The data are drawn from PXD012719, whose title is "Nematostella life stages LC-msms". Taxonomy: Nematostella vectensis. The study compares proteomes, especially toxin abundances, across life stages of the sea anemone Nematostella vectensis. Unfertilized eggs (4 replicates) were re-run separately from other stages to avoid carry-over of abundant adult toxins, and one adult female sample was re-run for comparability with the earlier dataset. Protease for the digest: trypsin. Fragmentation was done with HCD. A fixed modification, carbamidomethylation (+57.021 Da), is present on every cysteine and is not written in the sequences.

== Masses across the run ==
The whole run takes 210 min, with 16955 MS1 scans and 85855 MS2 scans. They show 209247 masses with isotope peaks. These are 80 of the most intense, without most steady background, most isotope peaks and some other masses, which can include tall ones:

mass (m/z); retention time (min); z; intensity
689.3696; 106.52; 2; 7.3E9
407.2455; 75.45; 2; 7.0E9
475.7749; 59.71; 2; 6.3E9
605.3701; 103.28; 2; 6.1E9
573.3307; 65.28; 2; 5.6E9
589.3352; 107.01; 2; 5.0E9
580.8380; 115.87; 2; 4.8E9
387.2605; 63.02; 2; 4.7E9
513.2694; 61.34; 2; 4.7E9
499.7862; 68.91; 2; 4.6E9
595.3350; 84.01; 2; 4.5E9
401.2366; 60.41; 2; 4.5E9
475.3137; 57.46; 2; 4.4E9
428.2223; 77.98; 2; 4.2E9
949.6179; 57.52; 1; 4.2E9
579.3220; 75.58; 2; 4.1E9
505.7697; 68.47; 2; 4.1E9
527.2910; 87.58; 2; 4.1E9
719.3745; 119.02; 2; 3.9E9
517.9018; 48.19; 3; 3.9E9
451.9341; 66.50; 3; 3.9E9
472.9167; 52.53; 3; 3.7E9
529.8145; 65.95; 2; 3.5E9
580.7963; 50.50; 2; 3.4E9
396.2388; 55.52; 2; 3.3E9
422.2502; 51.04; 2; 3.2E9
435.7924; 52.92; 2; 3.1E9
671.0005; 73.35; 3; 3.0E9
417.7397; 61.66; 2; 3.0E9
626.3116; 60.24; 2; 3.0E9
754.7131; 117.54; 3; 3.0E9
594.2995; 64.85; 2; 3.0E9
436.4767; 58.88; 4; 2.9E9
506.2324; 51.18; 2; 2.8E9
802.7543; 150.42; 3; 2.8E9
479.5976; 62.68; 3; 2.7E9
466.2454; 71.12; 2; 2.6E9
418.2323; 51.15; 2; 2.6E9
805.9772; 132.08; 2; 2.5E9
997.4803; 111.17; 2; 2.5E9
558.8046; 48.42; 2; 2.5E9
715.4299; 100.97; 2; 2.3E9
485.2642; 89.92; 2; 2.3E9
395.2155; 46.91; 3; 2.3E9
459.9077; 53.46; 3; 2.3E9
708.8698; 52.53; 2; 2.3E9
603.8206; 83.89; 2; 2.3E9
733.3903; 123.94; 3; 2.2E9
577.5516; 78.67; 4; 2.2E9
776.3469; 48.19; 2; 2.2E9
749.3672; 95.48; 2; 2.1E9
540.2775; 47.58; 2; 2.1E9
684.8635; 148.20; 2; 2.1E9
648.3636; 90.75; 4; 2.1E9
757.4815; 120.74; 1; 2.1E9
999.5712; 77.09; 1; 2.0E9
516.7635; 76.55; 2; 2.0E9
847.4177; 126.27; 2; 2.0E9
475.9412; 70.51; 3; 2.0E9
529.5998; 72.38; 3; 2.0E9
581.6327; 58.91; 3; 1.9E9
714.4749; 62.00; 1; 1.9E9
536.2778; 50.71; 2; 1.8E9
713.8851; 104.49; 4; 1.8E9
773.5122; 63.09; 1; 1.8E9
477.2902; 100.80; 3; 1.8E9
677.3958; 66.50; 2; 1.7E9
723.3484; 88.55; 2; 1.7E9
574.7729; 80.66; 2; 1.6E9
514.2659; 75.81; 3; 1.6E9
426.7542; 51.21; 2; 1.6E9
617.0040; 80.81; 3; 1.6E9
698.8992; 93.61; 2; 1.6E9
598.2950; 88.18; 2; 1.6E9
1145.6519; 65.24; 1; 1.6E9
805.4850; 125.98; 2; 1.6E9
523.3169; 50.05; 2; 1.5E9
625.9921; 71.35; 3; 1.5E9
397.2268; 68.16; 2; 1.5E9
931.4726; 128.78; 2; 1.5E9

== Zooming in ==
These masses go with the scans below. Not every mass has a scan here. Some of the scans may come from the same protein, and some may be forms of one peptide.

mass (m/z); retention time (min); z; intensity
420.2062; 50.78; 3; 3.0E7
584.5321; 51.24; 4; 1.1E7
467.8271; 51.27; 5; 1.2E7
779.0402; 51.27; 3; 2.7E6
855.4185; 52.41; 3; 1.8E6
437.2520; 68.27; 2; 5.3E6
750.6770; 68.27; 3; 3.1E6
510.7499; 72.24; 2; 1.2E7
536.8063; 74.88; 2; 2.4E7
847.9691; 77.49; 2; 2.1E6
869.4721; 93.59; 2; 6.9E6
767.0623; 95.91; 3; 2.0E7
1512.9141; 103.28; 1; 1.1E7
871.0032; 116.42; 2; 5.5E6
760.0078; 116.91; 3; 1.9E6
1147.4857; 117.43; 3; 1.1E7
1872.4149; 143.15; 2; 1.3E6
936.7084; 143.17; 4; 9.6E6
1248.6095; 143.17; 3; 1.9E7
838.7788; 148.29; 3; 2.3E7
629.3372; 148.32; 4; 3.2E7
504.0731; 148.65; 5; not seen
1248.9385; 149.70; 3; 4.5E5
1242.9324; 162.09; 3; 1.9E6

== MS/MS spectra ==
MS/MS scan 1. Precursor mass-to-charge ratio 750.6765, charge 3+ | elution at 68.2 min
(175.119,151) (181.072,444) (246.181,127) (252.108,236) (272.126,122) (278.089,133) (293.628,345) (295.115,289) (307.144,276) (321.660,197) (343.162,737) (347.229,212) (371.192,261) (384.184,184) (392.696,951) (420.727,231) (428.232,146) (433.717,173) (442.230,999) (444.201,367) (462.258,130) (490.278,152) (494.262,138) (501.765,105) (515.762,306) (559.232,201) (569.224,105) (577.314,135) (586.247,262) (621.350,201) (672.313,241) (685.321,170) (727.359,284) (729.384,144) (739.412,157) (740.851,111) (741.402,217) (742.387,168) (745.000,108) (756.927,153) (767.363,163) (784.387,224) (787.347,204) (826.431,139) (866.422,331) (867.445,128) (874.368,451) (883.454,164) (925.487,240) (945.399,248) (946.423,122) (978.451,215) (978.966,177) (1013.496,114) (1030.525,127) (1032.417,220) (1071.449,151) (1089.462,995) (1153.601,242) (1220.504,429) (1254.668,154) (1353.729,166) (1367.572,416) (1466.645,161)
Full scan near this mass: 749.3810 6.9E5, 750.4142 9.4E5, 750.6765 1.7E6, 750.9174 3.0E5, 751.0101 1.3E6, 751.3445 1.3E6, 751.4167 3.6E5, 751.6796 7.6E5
Sequence: (+43.01)-HNPGHVVVFMGSASDIDHCK (confidence 0.80)
Peak labels: [(181.072, "b1"), (278.089, "b2-NH3"), (293.628, "b5++"), (295.115, "b2"), (307.144, "y2"), (343.162, "b6++"), (384.184, "b7-NH3++"), (392.696, "b7++"), (433.717, "b8-NH3++"), (442.230, "b8++"), (444.201, "y3"), (490.278, "internal PGHVV"), (515.762, "b9++"), (559.232, "y4"), (569.224, "b5-NH3"), (586.247, "b5"), (672.313, "y5"), (685.321, "b6"), (745.000, "precursor-NH3+++"), (767.363, "b7-NH3"), (784.387, "b7"), (787.347, "y6"), (866.422, "b8-NH3"), (874.368, "y7"), (883.454, "b8"), (945.399, "y8"), (978.451, "y18++"), (1013.496, "b9-NH3"), (1030.525, "b9"), (1071.449, "y10-H2O"), (1089.462, "y10"), (1220.504, "y11"), (1367.572, "y12"), (1466.645, "y13")]

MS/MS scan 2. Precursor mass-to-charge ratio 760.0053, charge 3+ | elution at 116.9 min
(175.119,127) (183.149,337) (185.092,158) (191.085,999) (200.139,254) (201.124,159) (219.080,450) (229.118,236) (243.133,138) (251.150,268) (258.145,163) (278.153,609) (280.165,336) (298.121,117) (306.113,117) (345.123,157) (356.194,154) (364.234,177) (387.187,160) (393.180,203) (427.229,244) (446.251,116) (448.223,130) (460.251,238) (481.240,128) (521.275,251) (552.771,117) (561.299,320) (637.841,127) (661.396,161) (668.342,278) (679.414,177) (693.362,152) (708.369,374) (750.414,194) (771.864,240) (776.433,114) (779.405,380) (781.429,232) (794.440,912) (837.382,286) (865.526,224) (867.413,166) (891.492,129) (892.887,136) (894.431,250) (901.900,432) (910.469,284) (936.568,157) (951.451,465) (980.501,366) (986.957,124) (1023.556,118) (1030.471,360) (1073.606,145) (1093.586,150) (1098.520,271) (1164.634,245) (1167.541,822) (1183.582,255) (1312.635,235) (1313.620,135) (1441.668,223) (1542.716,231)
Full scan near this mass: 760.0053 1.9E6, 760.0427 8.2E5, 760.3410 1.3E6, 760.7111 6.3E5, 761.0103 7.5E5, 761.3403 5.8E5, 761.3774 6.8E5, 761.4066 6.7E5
Sequence: SMSGIEMTEECIELFKDMK (confidence 0.99)
Peak labels: [(191.085, "a2"), (219.080, "b2"), (258.145, "internal SGI"), (278.153, "y2"), (306.113, "b3"), (345.123, "b4-H2O"), (387.187, "internal SGIE"), (393.180, "y3"), (521.275, "y4"), (668.342, "y5"), (771.864, "y12++"), (781.429, "y6"), (837.382, "y13++"), (901.900, "y14++"), (910.469, "y7"), (986.957, "y16++"), (1023.556, "y8"), (1030.471, "y17++"), (1183.582, "y9"), (1312.635, "y10"), (1441.668, "y11"), (1542.716, "y12")]

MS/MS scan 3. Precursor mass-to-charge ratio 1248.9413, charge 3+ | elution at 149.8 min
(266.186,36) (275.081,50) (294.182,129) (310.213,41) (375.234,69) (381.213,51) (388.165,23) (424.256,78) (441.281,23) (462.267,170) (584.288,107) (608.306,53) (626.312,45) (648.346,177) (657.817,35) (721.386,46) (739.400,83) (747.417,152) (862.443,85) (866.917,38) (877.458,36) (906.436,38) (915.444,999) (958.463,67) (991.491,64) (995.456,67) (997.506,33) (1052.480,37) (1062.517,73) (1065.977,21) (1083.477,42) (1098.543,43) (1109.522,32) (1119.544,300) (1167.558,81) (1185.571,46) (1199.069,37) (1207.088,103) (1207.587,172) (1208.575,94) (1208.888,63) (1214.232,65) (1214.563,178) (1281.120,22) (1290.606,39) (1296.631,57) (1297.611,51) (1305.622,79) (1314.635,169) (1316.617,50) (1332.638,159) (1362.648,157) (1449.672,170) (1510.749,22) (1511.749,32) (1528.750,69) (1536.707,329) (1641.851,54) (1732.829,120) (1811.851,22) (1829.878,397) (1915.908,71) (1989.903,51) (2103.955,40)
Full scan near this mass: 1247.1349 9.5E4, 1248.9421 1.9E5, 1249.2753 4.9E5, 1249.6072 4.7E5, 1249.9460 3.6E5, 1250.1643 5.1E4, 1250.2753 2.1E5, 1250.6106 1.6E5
Sequence: SN(+0.98)GLGPVLSGNTSFPVINCPPVSSGWGAEDVWSSLR (confidence 0.90)
Peak labels: [(275.081, "internal NC"), (294.182, "internal PPV"), (310.213, "internal PVL"), (375.234, "y3"), (381.213, "internal PPVS"), (388.165, "internal INC"), (424.256, "internal PVIN"), (462.267, "y4"), (584.288, "internal PVINC"), (608.306, "b7-H2O"), (626.312, "b7"), (648.346, "y5"), (721.386, "b8-H2O"), (739.400, "b8"), (747.417, "y6"), (862.443, "y7"), (866.917, "y16++"), (906.436, "y17-H2O++"), (915.444, "y17++"), (991.491, "y8"), (995.456, "y18++"), (997.506, "b11"), (1052.480, "y19++"), (1062.517, "y9"), (1098.543, "b12"), (1119.544, "y10"), (1167.558, "b13-H2O"), (1185.571, "b13"), (1207.088, "y22++"), (1207.587, "y22++ isotope"), (1305.622, "y11"), (1314.635, "b14-H2O"), (1332.638, "b14"), (1362.648, "y12"), (1449.672, "y13"), (1510.749, "b16-H2O"), (1511.749, "b16-NH3"), (1528.750, "b16"), (1536.707, "y14"), (1641.851, "b17"), (1732.829, "y16"), (1811.851, "y17-H2O"), (1829.878, "y17"), (1915.908, "b19"), (1989.903, "y18"), (2103.955, "y19")]

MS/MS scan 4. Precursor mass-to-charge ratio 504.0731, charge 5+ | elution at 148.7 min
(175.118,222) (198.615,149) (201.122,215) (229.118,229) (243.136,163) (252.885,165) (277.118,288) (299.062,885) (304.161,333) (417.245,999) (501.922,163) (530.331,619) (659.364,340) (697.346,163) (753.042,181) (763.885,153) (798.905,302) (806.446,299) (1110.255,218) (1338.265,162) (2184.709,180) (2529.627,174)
Sequence: IGKHELDIMSESAIAIFEIIER picked at isotope +2 (confidence 0.90)
Peak labels: [(175.118, "y1"), (201.122, "internal LD-CO"), (229.118, "internal LD"), (243.136, "internal EL"), (277.118, "internal FE"), (304.161, "y2"), (417.245, "y3"), (530.331, "y4"), (659.364, "y5"), (697.346, "b13-H2O++"), (806.446, "y6")]

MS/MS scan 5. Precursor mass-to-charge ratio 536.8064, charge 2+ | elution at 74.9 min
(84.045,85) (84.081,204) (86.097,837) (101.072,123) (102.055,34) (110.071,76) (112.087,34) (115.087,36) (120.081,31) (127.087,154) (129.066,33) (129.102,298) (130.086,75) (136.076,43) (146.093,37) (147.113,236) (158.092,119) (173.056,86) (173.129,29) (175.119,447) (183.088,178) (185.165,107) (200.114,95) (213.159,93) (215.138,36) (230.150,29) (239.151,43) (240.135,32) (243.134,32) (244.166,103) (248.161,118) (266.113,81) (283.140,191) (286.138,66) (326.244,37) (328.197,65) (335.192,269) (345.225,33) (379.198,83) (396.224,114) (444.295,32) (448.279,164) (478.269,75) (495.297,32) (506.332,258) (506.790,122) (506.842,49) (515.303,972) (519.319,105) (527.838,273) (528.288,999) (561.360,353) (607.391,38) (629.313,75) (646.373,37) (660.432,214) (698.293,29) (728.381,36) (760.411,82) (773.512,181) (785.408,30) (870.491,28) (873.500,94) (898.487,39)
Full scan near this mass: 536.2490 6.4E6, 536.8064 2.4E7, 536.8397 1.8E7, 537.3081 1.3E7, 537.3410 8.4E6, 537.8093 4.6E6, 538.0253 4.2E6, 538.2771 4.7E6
Sequence: (+43.01)-RLNMAVGLR (confidence 0.75)
Peak labels: [(86.097, "imm(L/I)"), (112.087, "imm(R-NH3)"), (158.092, "y1-NH3"), (175.119, "y1"), (200.114, "b1"), (328.197, "y3-NH3"), (345.225, "y3"), (444.295, "y4"), (528.288, "precursor-NH3++"), (629.313, "b5"), (646.373, "y6"), (728.381, "b6"), (760.411, "y7"), (785.408, "b7"), (873.500, "y8"), (898.487, "b8")]

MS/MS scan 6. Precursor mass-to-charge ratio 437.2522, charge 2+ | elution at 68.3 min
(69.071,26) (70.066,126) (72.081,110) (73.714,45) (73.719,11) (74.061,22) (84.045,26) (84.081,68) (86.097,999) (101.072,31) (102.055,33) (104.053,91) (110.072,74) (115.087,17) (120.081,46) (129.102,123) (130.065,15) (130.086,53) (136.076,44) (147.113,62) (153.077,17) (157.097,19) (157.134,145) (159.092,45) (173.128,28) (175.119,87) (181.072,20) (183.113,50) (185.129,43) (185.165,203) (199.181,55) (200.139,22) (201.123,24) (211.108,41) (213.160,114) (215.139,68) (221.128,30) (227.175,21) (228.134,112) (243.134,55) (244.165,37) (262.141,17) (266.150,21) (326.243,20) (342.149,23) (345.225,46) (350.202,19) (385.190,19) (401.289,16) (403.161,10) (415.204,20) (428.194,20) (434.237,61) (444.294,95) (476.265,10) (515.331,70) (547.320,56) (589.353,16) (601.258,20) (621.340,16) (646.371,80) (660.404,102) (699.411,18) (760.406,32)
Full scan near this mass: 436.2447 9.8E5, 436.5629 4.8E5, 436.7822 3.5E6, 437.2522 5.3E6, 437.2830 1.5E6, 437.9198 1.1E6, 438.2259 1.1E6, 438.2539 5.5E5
Sequence: LNMAVGLR (confidence 0.99)
Peak labels: [(72.081, "imm(V)"), (86.097, "imm(L/I)"), (104.053, "imm(M)"), (129.102, "internal VG-CO"), (157.097, "internal VG"), (175.119, "y1"), (200.139, "a2"), (211.108, "b2-NH3"), (228.134, "b2"), (342.149, "b3-NH3"), (345.225, "y3"), (444.294, "y4"), (515.331, "y5"), (646.371, "y6")]

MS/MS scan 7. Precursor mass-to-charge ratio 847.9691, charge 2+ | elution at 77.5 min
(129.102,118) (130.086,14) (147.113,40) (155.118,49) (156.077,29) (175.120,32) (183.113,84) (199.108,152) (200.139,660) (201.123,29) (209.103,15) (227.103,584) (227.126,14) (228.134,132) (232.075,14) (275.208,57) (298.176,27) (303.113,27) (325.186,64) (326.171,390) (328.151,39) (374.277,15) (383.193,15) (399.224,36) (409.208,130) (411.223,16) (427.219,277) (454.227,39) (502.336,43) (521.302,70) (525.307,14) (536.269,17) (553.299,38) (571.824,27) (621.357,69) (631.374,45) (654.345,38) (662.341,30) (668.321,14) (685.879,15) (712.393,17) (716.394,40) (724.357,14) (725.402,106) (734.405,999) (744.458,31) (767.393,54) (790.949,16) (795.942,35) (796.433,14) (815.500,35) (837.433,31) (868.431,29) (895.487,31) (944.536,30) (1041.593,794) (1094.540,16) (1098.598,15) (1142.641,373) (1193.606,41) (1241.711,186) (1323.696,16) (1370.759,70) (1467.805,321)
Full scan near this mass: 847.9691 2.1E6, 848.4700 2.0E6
Sequence: NLPEVTPEALEQVKK (confidence 0.99)
Peak labels: [(129.102, "y1-H2O"), (130.086, "y1-NH3"), (147.113, "y1"), (183.113, "internal VT-H2O"), (199.108, "internal TP"), (200.139, "a2"), (201.123, "internal VT"), (227.103, "internal PE"), (228.134, "b2"), (275.208, "y2"), (298.176, "internal VTP"), (325.186, "b3"), (326.171, "internal PEV"), (328.151, "internal TPE"), (374.277, "y3"), (411.223, "internal PEAL"), (427.219, "internal PEVT"), (454.227, "b4"), (502.336, "y4"), (521.302, "y9++"), (525.307, "a5"), (536.269, "b5-NH3"), (553.299, "b5"), (571.824, "y10++"), (621.357, "y11++"), (631.374, "y5"), (654.345, "b6"), (668.321, "internal PEALEQ"), (685.879, "y12++"), (725.402, "y13-H2O++"), (734.405, "y13++"), (744.458, "y6"), (790.949, "y14++"), (815.500, "y7"), (944.536, "y8"), (1041.593, "y9"), (1142.641, "y10"), (1193.606, "b11"), (1241.711, "y11"), (1370.759, "y12"), (1467.805, "y13")]

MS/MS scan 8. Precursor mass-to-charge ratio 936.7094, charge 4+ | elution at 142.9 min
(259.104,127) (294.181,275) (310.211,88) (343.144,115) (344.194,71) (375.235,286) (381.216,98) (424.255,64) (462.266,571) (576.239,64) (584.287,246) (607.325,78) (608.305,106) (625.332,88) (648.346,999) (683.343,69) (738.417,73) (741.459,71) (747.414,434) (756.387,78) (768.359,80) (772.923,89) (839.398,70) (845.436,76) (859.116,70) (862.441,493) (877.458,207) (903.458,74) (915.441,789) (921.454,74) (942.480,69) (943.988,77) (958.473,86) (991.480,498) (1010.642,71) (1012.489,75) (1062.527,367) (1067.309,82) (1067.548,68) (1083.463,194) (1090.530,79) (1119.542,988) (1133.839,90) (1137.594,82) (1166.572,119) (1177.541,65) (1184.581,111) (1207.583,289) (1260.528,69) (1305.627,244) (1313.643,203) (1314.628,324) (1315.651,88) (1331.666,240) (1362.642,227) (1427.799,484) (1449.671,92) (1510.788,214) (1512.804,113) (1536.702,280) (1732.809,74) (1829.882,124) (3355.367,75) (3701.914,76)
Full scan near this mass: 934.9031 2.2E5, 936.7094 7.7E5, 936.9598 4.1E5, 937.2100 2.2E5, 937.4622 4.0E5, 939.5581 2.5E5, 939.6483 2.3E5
Compared with scan 3, this peptide measures about 0.99 Da lighter. Recurring here: that scan's y10, y11, y12, y13, y14, y16, y17 and y17++. Shifted by that mass: scan 3's b7 to 625.332, b8 to 738.417, b13 to 1184.581, b14 to 1331.666.
Sequence: SNGLGPVLSGNTSFPVINCPPVSSGWGAEDVWSSLR (confidence 0.99)
Peak labels: [(259.104, "b3"), (294.181, "internal PPV"), (310.211, "internal PVL"), (344.194, "internal FPV"), (375.235, "y3"), (381.216, "internal PPVS"), (424.255, "internal PVIN"), (462.266, "y4"), (584.287, "internal PVINC"), (607.325, "b7-H2O"), (608.305, "b7-NH3"), (625.332, "b7"), (648.346, "y5"), (738.417, "b8"), (747.414, "y6"), (862.441, "y7"), (915.441, "y17++"), (991.480, "y8"), (1062.527, "y9"), (1119.542, "y10"), (1166.572, "b13-H2O"), (1184.581, "b13"), (1305.627, "y11"), (1313.643, "b14-H2O"), (1314.628, "b14-NH3"), (1331.666, "b14"), (1362.642, "y12"), (1449.671, "y13"), (1536.702, "y14"), (1732.809, "y16"), (1829.882, "y17")]

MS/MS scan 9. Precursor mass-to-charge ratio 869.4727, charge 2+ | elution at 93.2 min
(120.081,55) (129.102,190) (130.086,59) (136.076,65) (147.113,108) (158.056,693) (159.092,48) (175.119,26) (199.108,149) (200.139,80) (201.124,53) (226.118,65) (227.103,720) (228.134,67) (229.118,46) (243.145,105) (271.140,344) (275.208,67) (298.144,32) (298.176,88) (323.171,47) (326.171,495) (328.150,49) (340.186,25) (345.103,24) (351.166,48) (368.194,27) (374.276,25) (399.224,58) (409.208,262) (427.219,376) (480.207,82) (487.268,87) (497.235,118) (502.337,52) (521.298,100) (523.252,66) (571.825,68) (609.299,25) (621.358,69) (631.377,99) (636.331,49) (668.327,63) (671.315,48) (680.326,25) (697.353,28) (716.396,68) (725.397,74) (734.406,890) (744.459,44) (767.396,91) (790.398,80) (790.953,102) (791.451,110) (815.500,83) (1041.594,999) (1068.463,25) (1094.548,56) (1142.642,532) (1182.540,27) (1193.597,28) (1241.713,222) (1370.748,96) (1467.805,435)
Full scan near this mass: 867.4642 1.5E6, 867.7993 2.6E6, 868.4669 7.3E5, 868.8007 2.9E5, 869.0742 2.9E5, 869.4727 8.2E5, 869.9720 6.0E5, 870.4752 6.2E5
Relative to scan 7, the neutral mass is about 43.01 Da heavier. The peaks in common include that scan's y10, y10++, y11, y11++, y12, y13, y13++ and y14++. Shifted by that mass: scan 7's b2 to 271.140, b3 to 368.194, b4 to 497.235, b6 to 697.353.
Sequence: (+43.01)-NLPEVTPEALEQVKK (confidence 0.75)
Peak labels: [(129.102, "y1-H2O"), (130.086, "y1-NH3"), (147.113, "y1"), (158.056, "b1"), (199.108, "internal TP"), (200.139, "internal QV-CO"), (201.124, "internal VT"), (227.103, "internal PE"), (228.134, "internal QV"), (229.118, "internal EV"), (243.145, "a2"), (271.140, "b2"), (275.208, "y2"), (298.176, "internal VTP"), (326.171, "internal PEV"), (328.150, "internal TPE"), (340.186, "internal LPE"), (351.166, "b3-NH3"), (368.194, "b3"), (374.276, "y3"), (427.219, "internal PEVT"), (480.207, "b4-NH3"), (497.235, "b4"), (502.337, "y4"), (521.298, "y9++"), (571.825, "y10++"), (621.358, "y11++"), (631.377, "y5"), (668.327, "internal PEALEQ"), (680.326, "b6-NH3"), (697.353, "b6"), (725.397, "y13-H2O++"), (734.406, "y13++"), (744.459, "y6"), (790.953, "y14++"), (791.451, "y14++ isotope"), (815.500, "y7"), (1041.594, "y9"), (1142.642, "y10"), (1241.713, "y11"), (1370.748, "y12"), (1467.805, "y13")]

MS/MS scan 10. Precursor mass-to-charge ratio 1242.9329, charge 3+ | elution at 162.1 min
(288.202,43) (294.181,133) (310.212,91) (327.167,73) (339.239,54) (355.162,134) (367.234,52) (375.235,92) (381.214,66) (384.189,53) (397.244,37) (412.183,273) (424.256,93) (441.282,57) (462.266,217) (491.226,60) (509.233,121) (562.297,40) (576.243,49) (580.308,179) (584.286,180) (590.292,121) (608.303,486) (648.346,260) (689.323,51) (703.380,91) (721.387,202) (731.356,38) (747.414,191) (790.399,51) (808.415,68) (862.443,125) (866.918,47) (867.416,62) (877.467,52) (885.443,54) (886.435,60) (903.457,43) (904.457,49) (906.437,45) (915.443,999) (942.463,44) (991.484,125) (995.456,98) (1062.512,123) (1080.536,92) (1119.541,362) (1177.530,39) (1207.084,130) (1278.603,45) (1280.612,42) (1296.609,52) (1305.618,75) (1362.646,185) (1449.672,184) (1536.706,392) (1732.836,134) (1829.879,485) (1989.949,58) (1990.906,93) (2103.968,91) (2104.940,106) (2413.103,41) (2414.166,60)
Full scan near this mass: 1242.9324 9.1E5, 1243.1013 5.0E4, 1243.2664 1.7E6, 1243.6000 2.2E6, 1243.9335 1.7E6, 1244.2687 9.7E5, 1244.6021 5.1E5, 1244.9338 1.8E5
Relative to scan 8, this peptide measures about 17.03 Da lighter. The peaks in common include that scan's y10, y11, y12, y13, y14, y16, y17 and y17++. Moved by the same mass: that scan's b7 to 608.303, b8 to 721.387.
Sequence: SN(-17.03)GLGPVLSGNTSFPVINCPPVSSGWGAEDVWSSLR (confidence 0.70)
Peak labels: [(288.202, "y2"), (294.181, "internal PPV"), (310.212, "internal PVL"), (327.167, "a4"), (355.162, "b4"), (367.234, "internal LGPV"), (375.235, "y3"), (381.214, "internal PPVS"), (384.189, "a5"), (397.244, "internal PVLS"), (412.183, "b5"), (424.256, "internal PVIN"), (462.266, "y4"), (491.226, "b6-H2O"), (509.233, "b6"), (580.308, "a7"), (584.286, "internal PVINC"), (590.292, "b7-H2O"), (608.303, "b7"), (648.346, "y5"), (703.380, "b8-H2O"), (721.387, "b8"), (747.414, "y6"), (808.415, "b9"), (862.443, "y7"), (866.918, "y16++"), (867.416, "y16++ isotope"), (906.437, "y17-H2O++"), (915.443, "y17++"), (991.484, "y8"), (995.456, "y18++"), (1062.512, "y9"), (1080.536, "b12"), (1119.541, "y10"), (1207.084, "y22++"), (1280.612, "y23++"), (1296.609, "b14-H2O"), (1305.618, "y11"), (1362.646, "y12"), (1449.672, "y13"), (1536.706, "y14"), (1732.836, "y16"), (1829.879, "y17"), (2103.968, "y19")]

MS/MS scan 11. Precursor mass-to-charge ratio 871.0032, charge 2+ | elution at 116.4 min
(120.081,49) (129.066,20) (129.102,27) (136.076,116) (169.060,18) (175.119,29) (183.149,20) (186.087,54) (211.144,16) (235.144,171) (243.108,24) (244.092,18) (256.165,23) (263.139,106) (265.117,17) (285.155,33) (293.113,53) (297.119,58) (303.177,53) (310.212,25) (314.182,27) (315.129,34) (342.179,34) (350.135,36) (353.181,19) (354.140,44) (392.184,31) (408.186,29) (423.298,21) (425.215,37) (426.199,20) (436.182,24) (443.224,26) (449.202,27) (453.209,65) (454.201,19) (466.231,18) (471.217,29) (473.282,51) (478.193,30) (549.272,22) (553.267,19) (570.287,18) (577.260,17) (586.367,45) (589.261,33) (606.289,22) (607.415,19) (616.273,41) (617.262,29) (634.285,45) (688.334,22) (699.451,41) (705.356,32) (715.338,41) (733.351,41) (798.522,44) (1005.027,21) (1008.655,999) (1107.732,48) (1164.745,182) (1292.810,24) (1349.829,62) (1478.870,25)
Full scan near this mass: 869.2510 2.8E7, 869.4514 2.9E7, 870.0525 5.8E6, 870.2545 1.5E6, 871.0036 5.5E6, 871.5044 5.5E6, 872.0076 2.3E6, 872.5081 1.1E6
Sequence: VYEGQGVPIVIIAVAGR (confidence 0.99)
Peak labels: [(129.066, "internal AG"), (136.076, "imm(Y)"), (175.119, "y1"), (183.149, "internal PI-CO"), (186.087, "internal GQ"), (211.144, "internal PI"), (235.144, "a2"), (243.108, "internal GQG"), (263.139, "b2"), (265.117, "internal YE-CO"), (285.155, "internal QGV"), (293.113, "internal YE"), (297.119, "internal EGQ-H2O"), (303.177, "y3"), (310.212, "internal VPI"), (315.129, "internal EGQ"), (342.179, "internal GQGV"), (350.135, "internal YEG"), (392.184, "b3"), (423.298, "internal PIVI"), (449.202, "b4"), (473.282, "y5"), (478.193, "internal YEGQ"), (577.260, "b5"), (586.367, "y6"), (606.289, "a6"), (607.415, "internal PIVIIA"), (616.273, "b6-H2O"), (617.262, "b6-NH3"), (634.285, "b6"), (699.451, "y7"), (705.356, "a7"), (715.338, "b7-H2O"), (733.351, "b7"), (798.522, "y8"), (1008.655, "y10"), (1107.732, "y11"), (1164.745, "y12"), (1292.810, "y13"), (1349.829, "y14"), (1478.870, "y15")]

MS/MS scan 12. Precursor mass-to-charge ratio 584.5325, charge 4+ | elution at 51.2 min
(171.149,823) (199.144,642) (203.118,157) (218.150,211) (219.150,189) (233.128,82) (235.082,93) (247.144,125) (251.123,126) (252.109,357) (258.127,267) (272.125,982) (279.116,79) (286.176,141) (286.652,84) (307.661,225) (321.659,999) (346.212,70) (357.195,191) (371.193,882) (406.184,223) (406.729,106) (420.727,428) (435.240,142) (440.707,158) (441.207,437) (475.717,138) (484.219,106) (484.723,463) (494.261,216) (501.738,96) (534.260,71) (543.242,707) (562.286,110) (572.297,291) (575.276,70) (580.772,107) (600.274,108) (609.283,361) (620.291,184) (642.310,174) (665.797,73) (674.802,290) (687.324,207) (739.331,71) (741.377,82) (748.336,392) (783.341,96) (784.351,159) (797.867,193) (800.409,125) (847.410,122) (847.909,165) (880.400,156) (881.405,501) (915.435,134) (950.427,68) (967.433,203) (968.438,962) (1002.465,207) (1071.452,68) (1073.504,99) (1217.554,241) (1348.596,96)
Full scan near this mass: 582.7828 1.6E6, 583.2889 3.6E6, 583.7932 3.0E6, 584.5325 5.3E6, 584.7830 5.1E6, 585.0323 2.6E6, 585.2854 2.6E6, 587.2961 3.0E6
Sequence: HNPGHVVVFMGSASDIDHCKK (confidence 0.99)
Peak labels: [(171.149, "internal VV-CO"), (199.144, "internal VV"), (219.150, "internal VF-CO"), (235.082, "b2-NH3"), (247.144, "internal VF"), (251.123, "internal FM-CO"), (252.109, "b2"), (272.125, "b5++"), (279.116, "internal FM"), (286.652, "y4++"), (321.659, "b6++"), (346.212, "internal VVF"), (371.193, "b7++"), (406.184, "b4"), (420.727, "b8++"), (435.240, "y3"), (494.261, "b9++"), (501.738, "y8++"), (543.242, "b5"), (572.297, "y4"), (580.772, "y10++"), (600.274, "y11-H2O++"), (609.283, "y11++"), (642.310, "b6"), (665.797, "y12-H2O++"), (674.802, "y12++"), (687.324, "y5"), (739.331, "y13-H2O++"), (741.377, "b7"), (748.336, "y13++"), (797.867, "y14++"), (800.409, "y6"), (847.410, "y15++"), (847.909, "y15++ isotope"), (915.435, "y7"), (1002.465, "y8"), (1073.504, "y9"), (1217.554, "y11"), (1348.596, "y12")]

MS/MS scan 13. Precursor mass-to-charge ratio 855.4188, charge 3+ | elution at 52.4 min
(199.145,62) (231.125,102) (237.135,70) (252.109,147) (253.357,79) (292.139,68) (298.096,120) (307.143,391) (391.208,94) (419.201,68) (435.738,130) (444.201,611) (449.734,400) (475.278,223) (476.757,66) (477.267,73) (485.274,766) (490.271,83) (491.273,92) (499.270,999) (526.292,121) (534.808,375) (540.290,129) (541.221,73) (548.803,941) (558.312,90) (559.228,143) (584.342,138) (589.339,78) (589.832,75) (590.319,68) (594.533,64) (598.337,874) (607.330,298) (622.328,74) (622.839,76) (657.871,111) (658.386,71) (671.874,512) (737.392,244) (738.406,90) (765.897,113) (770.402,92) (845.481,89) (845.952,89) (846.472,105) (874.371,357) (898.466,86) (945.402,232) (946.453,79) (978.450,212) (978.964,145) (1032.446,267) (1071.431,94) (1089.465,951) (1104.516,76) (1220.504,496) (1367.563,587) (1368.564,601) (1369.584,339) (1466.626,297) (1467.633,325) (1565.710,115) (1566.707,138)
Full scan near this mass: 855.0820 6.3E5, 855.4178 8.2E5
Sequence: LNKHNPGHVVVFMGSASDIDHCK picked at isotope +2 (confidence 0.99)
Peak labels: [(199.145, "internal VV"), (237.135, "internal HV"), (252.109, "internal HN"), (292.139, "internal PGH"), (298.096, "internal HC"), (307.143, "y2"), (391.208, "internal PGHV"), (444.201, "y3"), (449.734, "b8++"), (475.278, "b4-H2O"), (490.271, "b9-H2O++"), (499.270, "b9++"), (540.290, "b10-NH3++"), (541.221, "y4-H2O"), (548.803, "b10++"), (559.228, "y4"), (589.339, "b11-H2O++"), (589.832, "b11-NH3++"), (598.337, "b11++"), (607.330, "b5"), (671.874, "b12++"), (737.392, "b13++"), (765.897, "b14++"), (874.371, "y7"), (898.466, "b8"), (945.402, "y8"), (978.450, "y18++"), (1032.446, "y9"), (1089.465, "y10"), (1220.504, "y11"), (1367.563, "y12"), (1368.564, "y12 isotope"), (1466.626, "y13"), (1467.633, "y13 isotope"), (1565.710, "y14"), (1566.707, "y14 isotope")]

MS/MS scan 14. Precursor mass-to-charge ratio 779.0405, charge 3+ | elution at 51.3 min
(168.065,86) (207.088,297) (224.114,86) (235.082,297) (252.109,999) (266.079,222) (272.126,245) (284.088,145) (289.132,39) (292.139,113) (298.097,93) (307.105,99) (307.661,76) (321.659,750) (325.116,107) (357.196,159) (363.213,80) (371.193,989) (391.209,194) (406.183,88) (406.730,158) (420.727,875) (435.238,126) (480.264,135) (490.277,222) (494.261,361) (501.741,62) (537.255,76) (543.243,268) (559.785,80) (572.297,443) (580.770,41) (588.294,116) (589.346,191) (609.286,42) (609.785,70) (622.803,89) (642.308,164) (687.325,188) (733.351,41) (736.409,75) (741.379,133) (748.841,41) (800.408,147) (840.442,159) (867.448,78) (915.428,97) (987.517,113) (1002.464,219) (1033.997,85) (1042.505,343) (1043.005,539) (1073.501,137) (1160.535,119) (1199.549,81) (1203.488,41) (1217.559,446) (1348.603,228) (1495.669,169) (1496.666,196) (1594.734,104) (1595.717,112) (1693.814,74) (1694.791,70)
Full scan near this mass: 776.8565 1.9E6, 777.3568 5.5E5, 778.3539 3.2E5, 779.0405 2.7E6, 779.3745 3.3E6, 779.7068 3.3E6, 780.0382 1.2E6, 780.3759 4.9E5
Same neutral mass as scan 12, in a different charge state and at about the same time. Shared peaks include scan 12's y7, y8, y8++, y9, y10++, y11, y11++ and y12.
Sequence: HNPGHVVVFMGSASDIDHCKK (confidence 0.99)
Peak labels: [(224.114, "a2"), (235.082, "b2-NH3"), (252.109, "b2"), (272.126, "b5++"), (289.132, "internal CK"), (292.139, "internal PGH"), (298.097, "internal HC"), (321.659, "b6++"), (371.193, "b7++"), (391.209, "internal PGHV"), (406.183, "b4"), (420.727, "b8++"), (435.238, "y3"), (490.277, "internal PGHVV"), (494.261, "b9++"), (501.741, "y8++"), (537.255, "y9++"), (543.243, "b5"), (559.785, "b10++"), (572.297, "y4"), (580.770, "y10++"), (588.294, "b11++"), (589.346, "internal PGHVVV"), (609.286, "y11++"), (622.803, "b12-H2O++"), (642.308, "b6"), (687.325, "y5"), (733.351, "y20+++"), (741.379, "b7"), (800.408, "y6"), (840.442, "b8"), (915.428, "y7"), (987.517, "b9"), (1002.464, "y8"), (1033.997, "y19-NH3++"), (1042.505, "y19++"), (1043.005, "y19++ isotope"), (1073.501, "y9"), (1160.535, "y10"), (1199.549, "y11-H2O"), (1217.559, "y11"), (1348.603, "y12"), (1495.669, "y13"), (1496.666, "y13 isotope"), (1594.734, "y14"), (1693.814, "y15")]

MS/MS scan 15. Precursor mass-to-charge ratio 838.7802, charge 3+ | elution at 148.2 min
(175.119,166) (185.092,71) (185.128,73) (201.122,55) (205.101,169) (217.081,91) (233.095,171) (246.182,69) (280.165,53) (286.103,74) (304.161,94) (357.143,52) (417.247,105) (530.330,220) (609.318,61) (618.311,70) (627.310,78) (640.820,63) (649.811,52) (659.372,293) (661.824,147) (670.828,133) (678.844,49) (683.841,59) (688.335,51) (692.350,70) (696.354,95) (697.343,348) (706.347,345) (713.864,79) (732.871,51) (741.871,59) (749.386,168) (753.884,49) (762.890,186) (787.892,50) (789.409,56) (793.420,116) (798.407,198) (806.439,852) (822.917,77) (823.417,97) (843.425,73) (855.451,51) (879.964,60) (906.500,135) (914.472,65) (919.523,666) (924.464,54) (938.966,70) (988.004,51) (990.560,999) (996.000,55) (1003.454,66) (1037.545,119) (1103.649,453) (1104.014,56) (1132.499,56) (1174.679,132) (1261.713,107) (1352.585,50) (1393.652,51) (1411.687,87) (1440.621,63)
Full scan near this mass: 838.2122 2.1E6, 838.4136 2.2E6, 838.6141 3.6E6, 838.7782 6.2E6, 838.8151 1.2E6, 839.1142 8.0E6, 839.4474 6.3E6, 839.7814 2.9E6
Sequence: IGKHELDIMSESAIAIFEIIER (confidence 0.99)
Peak labels: [(175.119, "y1"), (185.128, "internal AI"), (217.081, "internal SE"), (304.161, "y2"), (417.247, "y3"), (530.330, "y4"), (618.311, "b11-H2O++"), (627.310, "b11++"), (659.372, "y5"), (661.824, "b12-H2O++"), (670.828, "b12++"), (697.343, "b13-H2O++"), (706.347, "b13++"), (753.884, "b14-H2O++"), (762.890, "b14++"), (789.409, "y6-NH3"), (793.420, "b7"), (798.407, "b15++"), (806.439, "y6"), (906.500, "b8"), (919.523, "y7"), (990.560, "y8"), (1037.545, "b9"), (1103.649, "y9"), (1174.679, "y10"), (1261.713, "y11"), (1411.687, "b13")]

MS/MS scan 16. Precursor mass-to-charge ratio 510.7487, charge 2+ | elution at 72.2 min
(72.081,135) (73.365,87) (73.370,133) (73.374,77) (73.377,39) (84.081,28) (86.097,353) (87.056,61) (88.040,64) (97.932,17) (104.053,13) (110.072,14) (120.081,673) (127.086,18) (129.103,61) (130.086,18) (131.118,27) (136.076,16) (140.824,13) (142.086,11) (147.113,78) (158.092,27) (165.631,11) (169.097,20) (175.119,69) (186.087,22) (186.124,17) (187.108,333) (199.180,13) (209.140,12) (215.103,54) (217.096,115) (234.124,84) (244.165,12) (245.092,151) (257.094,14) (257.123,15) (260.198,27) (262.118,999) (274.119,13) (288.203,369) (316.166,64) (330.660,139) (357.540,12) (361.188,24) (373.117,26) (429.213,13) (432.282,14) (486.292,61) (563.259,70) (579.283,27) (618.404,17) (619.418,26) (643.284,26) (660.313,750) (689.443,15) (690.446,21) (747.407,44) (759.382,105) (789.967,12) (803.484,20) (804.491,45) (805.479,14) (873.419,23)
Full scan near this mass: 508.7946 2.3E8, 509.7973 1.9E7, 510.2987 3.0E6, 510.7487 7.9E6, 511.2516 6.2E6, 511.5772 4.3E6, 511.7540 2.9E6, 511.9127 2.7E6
Sequence: FNVPCDLR (confidence 0.99)
Peak labels: [(72.081, "imm(V)"), (86.097, "imm(L/I)"), (87.056, "imm(N)"), (88.040, "imm(D)"), (120.081, "imm(F)"), (158.092, "y1-NH3"), (175.119, "y1"), (234.124, "a2"), (245.092, "b2-NH3"), (262.118, "b2"), (288.203, "y2"), (330.660, "y5++"), (361.188, "b3"), (373.117, "internal PCD"), (563.259, "y4"), (643.284, "y5-NH3"), (660.313, "y5"), (759.382, "y6"), (873.419, "y7")]

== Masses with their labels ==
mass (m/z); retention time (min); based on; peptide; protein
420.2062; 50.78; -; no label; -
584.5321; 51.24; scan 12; HNPGHVVVFMGSASDIDHCKK; PurE domain-containing protein (A7T273)
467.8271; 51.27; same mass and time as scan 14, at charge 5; HNPGHVVVFMGSASDIDHCKK; PurE domain-containing protein (A7T273)
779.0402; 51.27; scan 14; HNPGHVVVFMGSASDIDHCKK; PurE domain-containing protein (A7T273)
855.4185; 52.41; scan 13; LNKHNPGHVVVFMGSASDIDHCK picked at isotope +2; PurE domain-containing protein (A7T273)
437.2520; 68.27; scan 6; LNMAVGLR; PurE domain-containing protein (A7T273)
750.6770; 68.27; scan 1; (+43.01)-HNPGHVVVFMGSASDIDHCK (uncertain); PurE domain-containing protein (A7T273), if the peptide is right
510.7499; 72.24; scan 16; FNVPCDLR; PurE domain-containing protein (A7T273)
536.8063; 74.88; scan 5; (+43.01)-RLNMAVGLR (uncertain); PurE domain-containing protein (A7T273), if the peptide is right
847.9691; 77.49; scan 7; NLPEVTPEALEQVKK; PurE domain-containing protein (A7T273)
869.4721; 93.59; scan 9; (+43.01)-NLPEVTPEALEQVKK (uncertain); PurE domain-containing protein (A7T273), if the peptide is right
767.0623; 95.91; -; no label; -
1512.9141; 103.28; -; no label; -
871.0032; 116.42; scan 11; VYEGQGVPIVIIAVAGR; PurE domain-containing protein (A7T273)
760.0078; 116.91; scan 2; SMSGIEMTEECIELFKDMK; ADF-H domain-containing protein (A7RYS8)
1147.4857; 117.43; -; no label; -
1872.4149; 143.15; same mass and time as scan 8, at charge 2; SNGLGPVLSGNTSFPVINCPPVSSGWGAEDVWSSLR; PurE domain-containing protein (A7T273)
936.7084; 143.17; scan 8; SNGLGPVLSGNTSFPVINCPPVSSGWGAEDVWSSLR; PurE domain-containing protein (A7T273)
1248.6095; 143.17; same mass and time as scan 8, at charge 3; SNGLGPVLSGNTSFPVINCPPVSSGWGAEDVWSSLR; PurE domain-containing protein (A7T273)
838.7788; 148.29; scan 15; IGKHELDIMSESAIAIFEIIER; PurE domain-containing protein (A7T273)
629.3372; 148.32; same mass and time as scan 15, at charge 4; IGKHELDIMSESAIAIFEIIER; PurE domain-containing protein (A7T273)
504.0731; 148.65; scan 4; IGKHELDIMSESAIAIFEIIER picked at isotope +2; PurE domain-containing protein (A7T273)
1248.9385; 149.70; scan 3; SN(+0.98)GLGPVLSGNTSFPVINCPPVSSGWGAEDVWSSLR; PurE domain-containing protein (A7T273)
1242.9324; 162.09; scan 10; SN(-17.03)GLGPVLSGNTSFPVINCPPVSSGWGAEDVWSSLR (uncertain); PurE domain-containing protein (A7T273), if the peptide is right

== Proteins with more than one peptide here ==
- Scans 3, 4, 6, 7, 8, 11, 12, 13, 14, 15 and 16: 8 peptides of PurE domain-containing protein (NEMVEDRAFT_v1g142804, A7T273). These scans cover residues 155-176, 231-245, 257-280, 288-295, 312-364 and 404-411 of its 421 residues. Scans 1, 5, 9 and 10 may belong here too.